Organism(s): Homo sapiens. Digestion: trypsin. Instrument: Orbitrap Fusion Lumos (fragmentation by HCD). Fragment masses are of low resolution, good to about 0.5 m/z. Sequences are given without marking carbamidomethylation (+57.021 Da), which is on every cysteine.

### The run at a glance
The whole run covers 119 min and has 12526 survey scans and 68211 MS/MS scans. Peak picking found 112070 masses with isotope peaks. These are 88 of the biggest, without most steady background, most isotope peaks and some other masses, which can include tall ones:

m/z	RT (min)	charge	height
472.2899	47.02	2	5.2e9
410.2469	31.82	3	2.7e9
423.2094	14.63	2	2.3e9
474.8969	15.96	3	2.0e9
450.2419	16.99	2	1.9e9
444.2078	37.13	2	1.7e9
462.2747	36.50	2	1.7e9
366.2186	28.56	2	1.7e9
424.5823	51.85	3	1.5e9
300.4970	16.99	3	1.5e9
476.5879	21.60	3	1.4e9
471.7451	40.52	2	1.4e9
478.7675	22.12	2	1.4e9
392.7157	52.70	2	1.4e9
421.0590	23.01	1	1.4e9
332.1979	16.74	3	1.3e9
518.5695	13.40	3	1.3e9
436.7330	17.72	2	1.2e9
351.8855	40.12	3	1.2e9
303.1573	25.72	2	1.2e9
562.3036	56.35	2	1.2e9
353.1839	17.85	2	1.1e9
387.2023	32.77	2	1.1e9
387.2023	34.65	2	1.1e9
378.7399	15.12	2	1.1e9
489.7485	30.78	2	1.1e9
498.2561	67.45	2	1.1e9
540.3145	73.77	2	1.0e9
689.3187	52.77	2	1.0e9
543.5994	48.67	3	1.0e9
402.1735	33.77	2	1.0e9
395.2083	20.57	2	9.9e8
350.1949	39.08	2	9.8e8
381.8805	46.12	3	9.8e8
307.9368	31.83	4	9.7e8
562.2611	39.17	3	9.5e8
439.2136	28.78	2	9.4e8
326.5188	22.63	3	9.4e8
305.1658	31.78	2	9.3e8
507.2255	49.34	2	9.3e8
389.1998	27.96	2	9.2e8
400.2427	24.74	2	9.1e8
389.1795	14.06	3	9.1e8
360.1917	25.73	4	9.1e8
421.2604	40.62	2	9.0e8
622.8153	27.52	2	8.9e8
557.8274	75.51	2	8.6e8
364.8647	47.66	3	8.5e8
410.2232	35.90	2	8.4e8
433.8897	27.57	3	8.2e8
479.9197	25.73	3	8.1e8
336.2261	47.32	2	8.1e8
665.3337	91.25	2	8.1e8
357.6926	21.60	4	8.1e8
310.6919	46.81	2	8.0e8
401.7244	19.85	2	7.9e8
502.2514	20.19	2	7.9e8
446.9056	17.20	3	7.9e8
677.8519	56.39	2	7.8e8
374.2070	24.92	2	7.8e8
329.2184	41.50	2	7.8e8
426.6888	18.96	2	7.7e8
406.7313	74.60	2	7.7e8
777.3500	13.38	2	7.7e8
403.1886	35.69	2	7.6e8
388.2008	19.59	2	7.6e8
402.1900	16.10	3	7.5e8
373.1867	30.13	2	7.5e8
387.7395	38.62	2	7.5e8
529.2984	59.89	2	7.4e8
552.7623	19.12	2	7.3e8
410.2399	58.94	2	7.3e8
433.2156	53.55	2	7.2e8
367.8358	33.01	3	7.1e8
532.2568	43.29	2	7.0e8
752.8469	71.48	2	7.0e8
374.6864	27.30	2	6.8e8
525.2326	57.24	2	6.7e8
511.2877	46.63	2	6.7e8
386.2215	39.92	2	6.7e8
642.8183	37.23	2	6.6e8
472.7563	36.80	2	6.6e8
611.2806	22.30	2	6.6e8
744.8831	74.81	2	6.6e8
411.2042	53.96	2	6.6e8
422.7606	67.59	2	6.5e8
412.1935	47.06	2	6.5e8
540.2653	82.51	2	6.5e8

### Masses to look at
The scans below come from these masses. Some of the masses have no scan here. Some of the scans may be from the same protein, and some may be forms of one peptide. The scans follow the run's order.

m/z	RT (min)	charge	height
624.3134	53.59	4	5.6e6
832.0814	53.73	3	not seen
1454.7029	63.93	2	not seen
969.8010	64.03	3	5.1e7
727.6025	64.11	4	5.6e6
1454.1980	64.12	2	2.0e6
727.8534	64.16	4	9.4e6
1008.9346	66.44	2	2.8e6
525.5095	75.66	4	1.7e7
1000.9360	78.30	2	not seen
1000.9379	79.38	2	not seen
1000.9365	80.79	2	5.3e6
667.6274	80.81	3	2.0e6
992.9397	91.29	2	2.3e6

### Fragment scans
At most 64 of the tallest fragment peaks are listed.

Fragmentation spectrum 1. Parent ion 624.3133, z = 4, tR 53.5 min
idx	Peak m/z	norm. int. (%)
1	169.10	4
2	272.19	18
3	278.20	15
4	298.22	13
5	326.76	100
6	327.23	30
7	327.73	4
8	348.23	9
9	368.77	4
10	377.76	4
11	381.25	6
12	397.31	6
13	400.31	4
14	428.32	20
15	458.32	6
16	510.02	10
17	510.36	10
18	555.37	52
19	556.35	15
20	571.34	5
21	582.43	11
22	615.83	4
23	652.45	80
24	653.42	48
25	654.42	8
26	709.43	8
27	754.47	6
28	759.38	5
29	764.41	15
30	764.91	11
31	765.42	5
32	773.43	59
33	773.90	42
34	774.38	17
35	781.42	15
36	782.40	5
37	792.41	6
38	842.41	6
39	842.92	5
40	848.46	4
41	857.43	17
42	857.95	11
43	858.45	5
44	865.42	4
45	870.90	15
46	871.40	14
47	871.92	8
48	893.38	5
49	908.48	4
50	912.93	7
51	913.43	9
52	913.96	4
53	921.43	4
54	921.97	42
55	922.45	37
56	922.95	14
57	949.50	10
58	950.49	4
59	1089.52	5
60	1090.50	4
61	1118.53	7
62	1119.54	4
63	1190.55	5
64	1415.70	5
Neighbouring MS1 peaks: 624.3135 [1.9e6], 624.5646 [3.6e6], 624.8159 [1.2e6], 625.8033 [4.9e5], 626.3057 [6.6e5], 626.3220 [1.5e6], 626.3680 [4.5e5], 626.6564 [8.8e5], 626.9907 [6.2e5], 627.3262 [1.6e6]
Possible sequences:
- KAEVPGATGGDSPHLQPAEPPGEPR 99%
Protein: Myelin expression factor 2 (MYEF2, Q9P2K5)
Peaks accounted for:
  272.19 y2
  278.20 y5++
  326.76 y6++
  327.23 b7++
  377.76 b8++
  400.31 a4
  428.32 b4
  458.32 y4
  555.37 y5
  556.35 y5 iso1
  582.43 b6
  652.45 y6
  709.43 b15++
  754.47 b8
  764.41 y7-NH3 or b16-H2O++
  773.43 b16++
  781.42 y7
  782.40 y7 iso1
  842.41 y16++
  848.46 b18-H2O++
  857.43 b18++
  870.90 y17++
  921.43 y18++
  922.45 b19++
  949.50 y9
  950.49 y9 iso1
  1190.55 y11

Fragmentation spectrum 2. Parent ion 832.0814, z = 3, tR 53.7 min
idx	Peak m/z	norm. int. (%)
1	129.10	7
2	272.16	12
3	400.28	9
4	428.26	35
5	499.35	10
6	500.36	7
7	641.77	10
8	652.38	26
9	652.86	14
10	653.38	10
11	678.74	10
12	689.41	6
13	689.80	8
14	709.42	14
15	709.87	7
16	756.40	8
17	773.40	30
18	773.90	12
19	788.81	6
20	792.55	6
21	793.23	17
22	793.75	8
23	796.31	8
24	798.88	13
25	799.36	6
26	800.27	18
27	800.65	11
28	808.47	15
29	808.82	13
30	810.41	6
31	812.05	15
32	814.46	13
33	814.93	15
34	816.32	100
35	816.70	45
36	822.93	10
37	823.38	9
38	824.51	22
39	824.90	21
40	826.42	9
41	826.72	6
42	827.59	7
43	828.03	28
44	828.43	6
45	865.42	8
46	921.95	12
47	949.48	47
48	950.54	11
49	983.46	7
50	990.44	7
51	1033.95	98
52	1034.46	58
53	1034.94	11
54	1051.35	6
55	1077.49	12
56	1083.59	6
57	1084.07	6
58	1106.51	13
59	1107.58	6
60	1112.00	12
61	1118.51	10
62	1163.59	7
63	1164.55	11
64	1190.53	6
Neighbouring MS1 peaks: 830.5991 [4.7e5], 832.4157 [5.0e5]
The same neutral mass as scan 1, in a different charge state and at about the same time. Recurring here: scan 1's b4, b15++, b16++, y2, y6, y9 and y11.
Possible sequences:
- KAEVPGATGGDSPHLQPAEPPGEPR 90%
Protein: Myelin expression factor 2 (MYEF2, Q9P2K5)
Peaks accounted for:
  272.16 y2
  400.28 a4
  428.26 b4
  652.38 y6
  652.86 b14++
  689.80 y21+++
  709.42 b15++
  756.40 y14++
  773.40 b16++
  826.42 parent-H2O+++
  949.48 y9
  950.54 y9 iso1
  983.46 b11
  1033.95 y21++
  1077.49 y10
  1083.59 y22++
  1112.00 b23++
  1190.53 y11

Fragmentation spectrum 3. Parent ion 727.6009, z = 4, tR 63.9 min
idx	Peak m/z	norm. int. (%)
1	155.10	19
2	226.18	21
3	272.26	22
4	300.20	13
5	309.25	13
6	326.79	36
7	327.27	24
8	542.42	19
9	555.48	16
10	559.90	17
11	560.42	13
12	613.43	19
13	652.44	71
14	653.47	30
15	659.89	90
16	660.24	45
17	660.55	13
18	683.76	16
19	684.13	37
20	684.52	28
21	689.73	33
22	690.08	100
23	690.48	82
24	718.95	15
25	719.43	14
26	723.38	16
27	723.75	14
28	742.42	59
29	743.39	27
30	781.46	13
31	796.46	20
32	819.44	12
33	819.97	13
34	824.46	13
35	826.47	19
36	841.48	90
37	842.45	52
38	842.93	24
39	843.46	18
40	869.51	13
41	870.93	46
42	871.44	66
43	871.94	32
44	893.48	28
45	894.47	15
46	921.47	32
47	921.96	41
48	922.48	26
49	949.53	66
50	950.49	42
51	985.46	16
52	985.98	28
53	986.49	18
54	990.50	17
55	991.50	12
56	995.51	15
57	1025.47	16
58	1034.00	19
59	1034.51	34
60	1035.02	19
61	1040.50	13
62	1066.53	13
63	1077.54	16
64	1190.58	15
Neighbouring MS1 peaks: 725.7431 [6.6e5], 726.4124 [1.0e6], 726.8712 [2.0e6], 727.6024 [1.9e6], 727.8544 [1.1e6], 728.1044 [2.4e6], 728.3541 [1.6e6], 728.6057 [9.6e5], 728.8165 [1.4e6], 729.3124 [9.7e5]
Compared with scan 1, this peptide measures about 413.15 Da heavier. Shared peaks include scan 1's y5, y6, y6++, y7, y9, y11, y17++ and y18++. Moved by the same mass: that scan's b4 to 841.48 (b8 here), b6 to 995.51 (b10 here).
Possible sequences:
- [+42.0106]-ADANKAEVPGATGGDSPHLQPAEPPGEPR 99%
Protein: Myelin expression factor 2 (MYEF2, Q9P2K5)
Peaks accounted for:
  272.26 y2
  300.20 b3
  326.79 y6++
  542.42 b5
  555.48 y5
  613.43 b6
  652.44 y6
  653.47 y6 iso1
  689.73 y21+++ or b15-H2O++
  723.38 parent-H2O++++
  742.42 b7 or b16++
  781.46 y7
  824.46 b8-NH3
  841.48 b8
  870.93 y17++
  921.47 y18++
  949.53 y9
  950.49 y9 iso1
  985.46 y20++
  995.51 b10
  1034.00 y21++
  1066.53 b11
  1077.54 y10
  1190.58 y11

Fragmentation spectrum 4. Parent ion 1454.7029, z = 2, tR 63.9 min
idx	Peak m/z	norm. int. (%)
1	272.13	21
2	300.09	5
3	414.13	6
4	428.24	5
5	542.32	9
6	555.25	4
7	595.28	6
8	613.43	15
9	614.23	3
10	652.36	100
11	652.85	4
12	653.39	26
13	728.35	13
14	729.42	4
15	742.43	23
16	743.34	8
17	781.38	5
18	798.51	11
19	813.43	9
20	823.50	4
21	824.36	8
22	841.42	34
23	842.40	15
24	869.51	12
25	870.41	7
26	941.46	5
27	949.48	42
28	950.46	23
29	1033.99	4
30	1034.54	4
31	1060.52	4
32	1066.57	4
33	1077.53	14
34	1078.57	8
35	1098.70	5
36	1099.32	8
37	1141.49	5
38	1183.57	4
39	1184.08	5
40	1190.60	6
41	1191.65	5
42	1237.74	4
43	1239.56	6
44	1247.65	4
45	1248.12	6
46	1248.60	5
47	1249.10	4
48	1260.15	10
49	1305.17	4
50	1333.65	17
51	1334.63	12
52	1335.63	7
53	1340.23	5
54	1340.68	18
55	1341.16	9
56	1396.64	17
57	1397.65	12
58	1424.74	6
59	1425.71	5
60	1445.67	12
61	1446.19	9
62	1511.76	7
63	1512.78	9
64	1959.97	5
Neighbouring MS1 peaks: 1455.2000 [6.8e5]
Compared with scan 3, this peptide measures about 1.02 Da heavier. Shared peaks include that scan's y2, y5, y6, y7, y9, y10, y11 and y21++.
Possible sequences:
- [+43.0058]-ADANKAEVPGATGGDSPHLQPAEPPGEPR 60%
Protein: Myelin expression factor 2 (MYEF2, Q9P2K5), if the peptide is right
Peaks accounted for:
  272.13 y2
  555.25 y5
  652.36 y6
  743.34 b7
  781.38 y7
  824.36 b8-H2O
  842.40 b8
  949.48 y9
  950.46 y9 iso1
  1033.99 y21++
  1060.52 y10-NH3
  1077.53 y10
  1078.57 y10 iso1
  1183.57 y24++
  1190.60 y11
  1191.65 y11 iso1
  1247.65 y25++
  1340.23 y27++
  1424.74 y13
  1425.71 y13 iso1
  1445.67 parent-H2O++
  1511.76 y14
  1959.97 b20

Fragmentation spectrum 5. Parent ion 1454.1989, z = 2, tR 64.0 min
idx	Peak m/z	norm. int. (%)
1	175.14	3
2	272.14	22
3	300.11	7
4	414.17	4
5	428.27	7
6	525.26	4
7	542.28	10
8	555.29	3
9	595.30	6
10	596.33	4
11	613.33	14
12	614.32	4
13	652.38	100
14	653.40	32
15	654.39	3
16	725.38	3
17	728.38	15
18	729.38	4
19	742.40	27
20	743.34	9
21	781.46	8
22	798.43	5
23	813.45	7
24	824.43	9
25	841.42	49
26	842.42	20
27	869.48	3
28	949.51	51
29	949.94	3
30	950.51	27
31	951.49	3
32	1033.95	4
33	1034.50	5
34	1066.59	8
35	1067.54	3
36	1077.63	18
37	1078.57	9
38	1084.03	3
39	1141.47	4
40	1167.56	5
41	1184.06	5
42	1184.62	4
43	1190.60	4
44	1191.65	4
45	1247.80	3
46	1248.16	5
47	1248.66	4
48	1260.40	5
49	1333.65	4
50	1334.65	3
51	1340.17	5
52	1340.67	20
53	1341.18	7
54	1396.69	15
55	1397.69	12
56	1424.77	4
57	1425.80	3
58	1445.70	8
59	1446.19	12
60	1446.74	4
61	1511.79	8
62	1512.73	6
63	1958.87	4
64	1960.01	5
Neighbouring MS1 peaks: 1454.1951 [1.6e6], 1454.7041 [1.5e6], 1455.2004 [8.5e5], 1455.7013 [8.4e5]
Same neutral mass as scan 3, at another charge and at about the same time. Recurring here: scan 3's b11, y5, y6, y7, y9, y10, y11 and y21++.
Possible sequences:
- [+42.0106]-ADANKAEVPGATGGDSPHLQPAEPPGEPR 99%
Protein: Myelin expression factor 2 (MYEF2, Q9P2K5)
Peaks accounted for:
  175.14 y1
  272.14 a3 or y2
  300.11 b3
  414.17 b4
  525.26 b5-NH3
  542.28 b5
  555.29 y5
  595.30 b6-H2O
  613.33 b6
  614.32 b6 iso1
  652.38 y6
  653.40 y6 iso1
  725.38 b7-NH3
  742.40 b7
  743.34 b7 iso1
  781.46 y7
  813.45 a8
  824.43 b8-NH3
  841.42 b8
  842.42 b8 iso1
  949.51 y9
  1033.95 y21++
  1066.59 b11
  1067.54 b11 iso1
  1077.63 y10
  1078.57 y10 iso1
  1167.56 b12
  1190.60 y11
  1247.80 y25++
  1340.17 y27++
  1396.69 b15
  1397.69 b15 iso1
  1424.77 y13
  1425.80 y13 iso1
  1511.79 y14
  1512.73 y14 iso1
  1958.87 b20
  1960.01 b20 iso1

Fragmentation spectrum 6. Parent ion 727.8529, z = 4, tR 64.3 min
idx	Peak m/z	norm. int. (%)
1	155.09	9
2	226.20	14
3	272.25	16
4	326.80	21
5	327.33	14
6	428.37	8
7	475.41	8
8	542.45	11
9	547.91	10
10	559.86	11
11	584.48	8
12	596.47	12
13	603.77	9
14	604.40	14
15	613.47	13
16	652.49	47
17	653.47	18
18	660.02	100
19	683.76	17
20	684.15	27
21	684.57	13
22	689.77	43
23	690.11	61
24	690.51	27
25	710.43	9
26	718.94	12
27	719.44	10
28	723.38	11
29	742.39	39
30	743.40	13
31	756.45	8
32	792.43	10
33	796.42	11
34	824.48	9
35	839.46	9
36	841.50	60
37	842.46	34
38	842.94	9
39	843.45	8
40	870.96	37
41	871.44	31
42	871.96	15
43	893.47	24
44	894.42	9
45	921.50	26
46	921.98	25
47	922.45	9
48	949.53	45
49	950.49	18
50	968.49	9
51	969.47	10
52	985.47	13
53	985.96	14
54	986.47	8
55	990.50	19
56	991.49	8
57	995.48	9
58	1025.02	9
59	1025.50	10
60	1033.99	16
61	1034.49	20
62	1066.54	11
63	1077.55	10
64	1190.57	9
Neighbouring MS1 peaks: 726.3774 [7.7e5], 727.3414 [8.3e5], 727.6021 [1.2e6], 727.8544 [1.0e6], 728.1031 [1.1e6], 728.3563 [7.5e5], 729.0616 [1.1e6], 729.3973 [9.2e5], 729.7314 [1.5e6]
Relative to scan 5, this peptide measures about 1.00 Da heavier. Recurring here: scan 5's y6, y9, y10 and y11.
Possible sequences:
- [+43.0058]-ADANKAEVPGATGGDSPHLQPAEPPGEPR 50%
- ADANK[+43.0058]AEVPGATGGDSPHLQPAEPPGEPR 35%
Localization is not certain.
Protein: Myelin expression factor 2 (MYEF2, Q9P2K5)
Peaks accounted for (first sequence):
  272.25 y2
  326.80 y6++
  475.41 y9++
  613.47 b13++
  652.49 y6
  653.47 y6 iso1
  690.11 y21+++
  756.45 y14++
  824.48 b8-H2O
  870.96 y17++
  921.50 y18++ or b9-H2O
  949.53 y9
  950.49 y9 iso1
  985.96 y20++
  1034.49 y21++
  1077.55 y10
  1190.57 y11

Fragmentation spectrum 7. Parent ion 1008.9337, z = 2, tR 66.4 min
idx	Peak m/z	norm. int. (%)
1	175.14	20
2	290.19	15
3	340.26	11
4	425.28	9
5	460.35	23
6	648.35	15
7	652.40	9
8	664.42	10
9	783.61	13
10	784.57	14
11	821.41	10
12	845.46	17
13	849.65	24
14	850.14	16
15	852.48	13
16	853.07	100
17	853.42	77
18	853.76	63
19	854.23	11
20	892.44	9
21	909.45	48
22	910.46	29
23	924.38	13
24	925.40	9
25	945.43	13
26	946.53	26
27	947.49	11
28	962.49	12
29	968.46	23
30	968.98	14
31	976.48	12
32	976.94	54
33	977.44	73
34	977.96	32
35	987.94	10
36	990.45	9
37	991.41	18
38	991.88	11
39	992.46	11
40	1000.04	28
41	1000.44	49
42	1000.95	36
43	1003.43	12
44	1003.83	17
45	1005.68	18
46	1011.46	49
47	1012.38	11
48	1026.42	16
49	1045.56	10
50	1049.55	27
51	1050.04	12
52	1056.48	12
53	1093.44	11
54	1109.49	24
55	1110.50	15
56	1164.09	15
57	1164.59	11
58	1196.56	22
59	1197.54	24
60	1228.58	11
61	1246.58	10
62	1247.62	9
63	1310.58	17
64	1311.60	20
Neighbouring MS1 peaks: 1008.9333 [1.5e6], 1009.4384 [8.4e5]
Possible sequences:
- LGGGMGSM[+15.9949]NSVTGGM[+15.9949]GMGLDR 50%
- LGGGM[+15.9949]GSMNSVTGGM[+15.9949]GMGLDR 25%
- LGGGMGSM[+15.9949]NSVTGGMGM[+15.9949]GLDR 15%
- LGGGM[+15.9949]GSMNSVTGGMGM[+15.9949]GLDR 10%
Localization is not certain.
Protein: a variant or close relative of Myelin expression factor 2 (MYEF2, Q9P2K5)
Peaks accounted for (first sequence):
  175.14 y1
  290.19 y2
  460.35 y4
  648.35 y6
  821.41 b9
  852.48 y8
  909.45 y9
  910.46 y9 iso1
  990.45 b11-NH3
  1000.04 parent-H2O++
  1109.49 y11
  1110.50 y11 iso1
  1196.56 y12
  1310.58 y13

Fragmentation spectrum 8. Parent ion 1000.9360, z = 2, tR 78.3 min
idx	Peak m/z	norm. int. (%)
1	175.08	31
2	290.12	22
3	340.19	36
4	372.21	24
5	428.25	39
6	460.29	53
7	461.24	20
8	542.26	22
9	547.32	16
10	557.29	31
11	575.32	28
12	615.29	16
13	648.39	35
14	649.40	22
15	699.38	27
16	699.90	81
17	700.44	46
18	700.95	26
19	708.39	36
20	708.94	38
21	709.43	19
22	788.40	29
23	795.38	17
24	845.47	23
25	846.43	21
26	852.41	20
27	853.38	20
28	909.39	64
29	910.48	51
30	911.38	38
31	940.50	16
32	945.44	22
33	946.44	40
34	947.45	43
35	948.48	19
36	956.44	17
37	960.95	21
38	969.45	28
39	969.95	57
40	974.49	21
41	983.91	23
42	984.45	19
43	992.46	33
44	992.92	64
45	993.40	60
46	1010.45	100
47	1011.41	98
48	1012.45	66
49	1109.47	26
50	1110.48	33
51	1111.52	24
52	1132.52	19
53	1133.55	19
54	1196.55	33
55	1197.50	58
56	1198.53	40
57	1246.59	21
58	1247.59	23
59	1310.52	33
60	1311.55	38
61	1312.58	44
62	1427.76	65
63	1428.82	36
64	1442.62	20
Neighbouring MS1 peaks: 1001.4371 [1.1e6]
Possible sequences:
- LGGGMGSMNSVTGGM[+15.9949]GMGLDR 90%
- LGGGMGSMNSVTGGMGM[+15.9949]GLDR 5%
Localization is not certain.
Protein: a variant or close relative of Myelin expression factor 2 (MYEF2, Q9P2K5)
Peaks accounted for (first sequence):
  175.08 y1
  290.12 y2
  460.29 y4
  461.24 y4 iso1
  542.26 b7-H2O
  648.39 y6
  788.40 b9-NH3
  795.38 y7
  852.41 y8
  909.39 y9
  974.49 b11-NH3
  1010.45 y10
  1109.47 y11
  1132.52 b13-NH3
  1196.55 y12
  1310.52 y13

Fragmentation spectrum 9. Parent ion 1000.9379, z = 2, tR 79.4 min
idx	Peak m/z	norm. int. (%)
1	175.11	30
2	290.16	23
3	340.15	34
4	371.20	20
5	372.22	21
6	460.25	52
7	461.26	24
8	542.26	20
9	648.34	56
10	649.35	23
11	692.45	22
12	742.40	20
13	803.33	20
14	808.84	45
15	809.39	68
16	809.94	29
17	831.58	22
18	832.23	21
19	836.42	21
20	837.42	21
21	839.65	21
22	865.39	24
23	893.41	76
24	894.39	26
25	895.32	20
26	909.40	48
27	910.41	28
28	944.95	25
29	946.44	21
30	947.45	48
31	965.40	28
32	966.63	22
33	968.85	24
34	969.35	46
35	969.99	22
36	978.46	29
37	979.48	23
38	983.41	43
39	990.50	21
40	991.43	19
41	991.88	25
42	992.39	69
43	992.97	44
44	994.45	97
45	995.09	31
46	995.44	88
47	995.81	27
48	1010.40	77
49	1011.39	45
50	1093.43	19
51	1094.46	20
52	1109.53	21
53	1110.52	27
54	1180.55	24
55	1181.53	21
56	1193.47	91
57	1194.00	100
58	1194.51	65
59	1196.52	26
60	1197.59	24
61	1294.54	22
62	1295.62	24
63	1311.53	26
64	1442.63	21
Same precursor as scan 8. A modification may sit on another residue here, which would move the fragments between the two sites. Recurring here: scan 8's y1, y2, y4 and y6.
Possible sequences:
- LGGGMGSM[+15.9949]NSVTGGMGMGLDR 75%
- LGGGM[+15.9949]GSMNSVTGGMGMGLDR 20%
Localization is not certain.
Protein: a variant or close relative of Myelin expression factor 2 (MYEF2, Q9P2K5)
Peaks accounted for (first sequence):
  175.11 y1
  290.16 y2
  460.25 y4
  542.26 b7-H2O
  648.34 y6
  649.35 y6 iso1
  803.33 b9-H2O
  836.42 y8
  893.41 y9
  894.39 y9 iso1
  990.50 b11-NH3
  992.39 parent-H2O++
  994.45 y10
  1093.43 y11
  1180.55 y12
  1181.53 y12 iso1
  1294.54 y13

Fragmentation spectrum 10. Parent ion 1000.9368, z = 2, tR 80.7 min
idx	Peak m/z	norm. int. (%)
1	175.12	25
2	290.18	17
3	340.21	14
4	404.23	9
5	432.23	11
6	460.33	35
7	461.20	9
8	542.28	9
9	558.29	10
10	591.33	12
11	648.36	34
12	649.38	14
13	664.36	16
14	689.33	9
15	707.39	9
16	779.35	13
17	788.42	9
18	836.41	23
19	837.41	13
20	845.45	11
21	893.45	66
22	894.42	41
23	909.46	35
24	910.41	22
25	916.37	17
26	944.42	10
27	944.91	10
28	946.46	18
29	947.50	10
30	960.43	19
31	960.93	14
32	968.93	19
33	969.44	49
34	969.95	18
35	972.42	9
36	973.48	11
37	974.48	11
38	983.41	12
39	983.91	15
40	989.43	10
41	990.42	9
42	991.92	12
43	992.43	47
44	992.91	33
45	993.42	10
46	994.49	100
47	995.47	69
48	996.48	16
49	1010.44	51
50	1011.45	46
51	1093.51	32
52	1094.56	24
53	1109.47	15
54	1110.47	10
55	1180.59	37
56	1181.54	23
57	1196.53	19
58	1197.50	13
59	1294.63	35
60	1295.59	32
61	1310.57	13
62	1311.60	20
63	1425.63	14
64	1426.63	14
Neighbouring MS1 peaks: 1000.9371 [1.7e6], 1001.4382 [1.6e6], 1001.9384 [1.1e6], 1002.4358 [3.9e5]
Same precursor as scan 8, but 2 min later. A modification may sit on another residue here, which would move the fragments between the two sites. Recurring here: that scan's y1, y2, y4 and y6.
Possible sequences:
- LGGGM[+15.9949]GSMNSVTGGMGMGLDR 98%
Protein: a variant or close relative of Myelin expression factor 2 (MYEF2, Q9P2K5)
Peaks accounted for:
  175.12 y1
  290.18 y2
  404.23 a5
  432.23 b5
  460.33 y4
  461.20 y4 iso1
  558.29 b7-H2O
  591.33 y5
  648.36 y6
  649.38 y6 iso1
  689.33 b8-H2O
  707.39 b8
  779.35 y7
  836.41 y8
  837.41 y8 iso1
  893.45 y9
  894.42 y9 iso1
  944.42 y20++
  989.43 b11-H2O
  992.43 parent-H2O++
  992.91 parent-NH3++
  994.49 y10
  995.47 y10 iso1
  1093.51 y11
  1094.56 y11 iso1
  1180.59 y12
  1181.54 y12 iso1
  1294.63 y13
  1295.59 y13 iso1
  1425.63 y14
  1426.63 y14 iso1

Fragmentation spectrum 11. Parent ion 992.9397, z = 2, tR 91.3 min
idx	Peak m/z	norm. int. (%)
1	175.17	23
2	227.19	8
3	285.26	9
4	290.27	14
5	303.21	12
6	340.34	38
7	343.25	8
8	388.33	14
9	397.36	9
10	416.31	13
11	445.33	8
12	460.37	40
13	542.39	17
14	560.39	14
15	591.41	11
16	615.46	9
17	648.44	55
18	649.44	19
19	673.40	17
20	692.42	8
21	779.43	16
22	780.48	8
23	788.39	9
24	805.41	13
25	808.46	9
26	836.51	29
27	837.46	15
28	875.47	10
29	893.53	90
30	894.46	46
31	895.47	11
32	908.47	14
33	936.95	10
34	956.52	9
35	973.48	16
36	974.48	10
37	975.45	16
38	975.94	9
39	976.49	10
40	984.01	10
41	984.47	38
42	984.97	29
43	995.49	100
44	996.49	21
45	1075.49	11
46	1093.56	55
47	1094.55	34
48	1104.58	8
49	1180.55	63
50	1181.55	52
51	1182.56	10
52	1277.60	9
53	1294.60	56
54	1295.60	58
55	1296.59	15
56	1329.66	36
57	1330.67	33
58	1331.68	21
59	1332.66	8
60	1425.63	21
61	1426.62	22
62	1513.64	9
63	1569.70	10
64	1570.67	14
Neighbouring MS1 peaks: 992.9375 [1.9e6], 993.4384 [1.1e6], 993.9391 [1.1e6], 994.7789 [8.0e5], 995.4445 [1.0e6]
Against scan 8, this peptide measures about 15.99 Da lighter. Recurring here: scan 8's y1, y2, y4 and y6. Shifted by that mass: that scan's y7 to 779.43, y8 to 836.51, y9 to 893.53, y11 to 1093.56, y12 to 1180.55.
Possible sequences:
- LGGGMGSMNSVTGGMGMGLDR 99%
Protein: a variant or close relative of Myelin expression factor 2 (MYEF2, Q9P2K5)
Peaks accounted for:
  175.17 y1
  285.26 b4
  290.27 y2
  388.33 a5
  416.31 b5
  445.33 a6
  460.37 y4
  542.39 b7-H2O
  560.39 b7
  591.41 y5
  648.44 y6
  649.44 y6 iso1
  673.40 b8-H2O
  779.43 y7
  780.48 y7 iso1
  788.39 b9-NH3
  805.41 b9
  836.51 y8
  837.46 y8 iso1
  875.47 y9-H2O or b10-NH3
  893.53 y9
  894.46 y9 iso1
  973.48 b11-H2O
  984.01 parent-H2O++
  1075.49 b12-NH3
  1093.56 y11
  1094.55 y11 iso1
  1180.55 y12
  1181.55 y12 iso1
  1277.60 y13-NH3
  1294.60 y13
  1425.63 y14
  1426.62 y14 iso1
  1569.70 y16

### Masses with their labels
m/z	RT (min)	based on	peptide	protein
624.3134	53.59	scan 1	KAEVPGATGGDSPHLQPAEPPGEPR	MYEF2
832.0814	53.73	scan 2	KAEVPGATGGDSPHLQPAEPPGEPR	MYEF2
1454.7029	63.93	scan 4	[+43.0058]-ADANKAEVPGATGGDSPHLQPAEPPGEPR (uncertain)	MYEF2, if the peptide is right
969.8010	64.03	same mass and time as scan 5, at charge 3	[+42.0106]-ADANKAEVPGATGGDSPHLQPAEPPGEPR	MYEF2
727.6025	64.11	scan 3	[+42.0106]-ADANKAEVPGATGGDSPHLQPAEPPGEPR	MYEF2
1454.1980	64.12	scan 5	[+42.0106]-ADANKAEVPGATGGDSPHLQPAEPPGEPR	MYEF2
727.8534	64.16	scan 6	[+43.0058]-ADANKAEVPGATGGDSPHLQPAEPPGEPR (site uncertain)	MYEF2
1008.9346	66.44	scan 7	LGGGMGSM[+15.9949]NSVTGGM[+15.9949]GMGLDR (site uncertain)	a variant or close relative of MYEF2
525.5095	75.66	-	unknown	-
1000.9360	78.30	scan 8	LGGGMGSMNSVTGGM[+15.9949]GMGLDR (site uncertain)	a variant or close relative of MYEF2
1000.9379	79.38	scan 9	LGGGMGSM[+15.9949]NSVTGGMGMGLDR (site uncertain)	a variant or close relative of MYEF2
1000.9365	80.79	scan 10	LGGGM[+15.9949]GSMNSVTGGMGMGLDR	a variant or close relative of MYEF2
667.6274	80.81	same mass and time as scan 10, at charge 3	LGGGM[+15.9949]GSMNSVTGGMGMGLDR	a variant or close relative of MYEF2
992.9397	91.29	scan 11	LGGGMGSMNSVTGGMGMGLDR	a variant or close relative of MYEF2

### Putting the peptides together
- Scans 1, 2, 3, 5, 6, 7, 8, 9, 10 and 11: 3 peptides of Myelin expression factor 2 (MYEF2, Q9P2K5) or of its close relatives. Scan 4 may belong here too.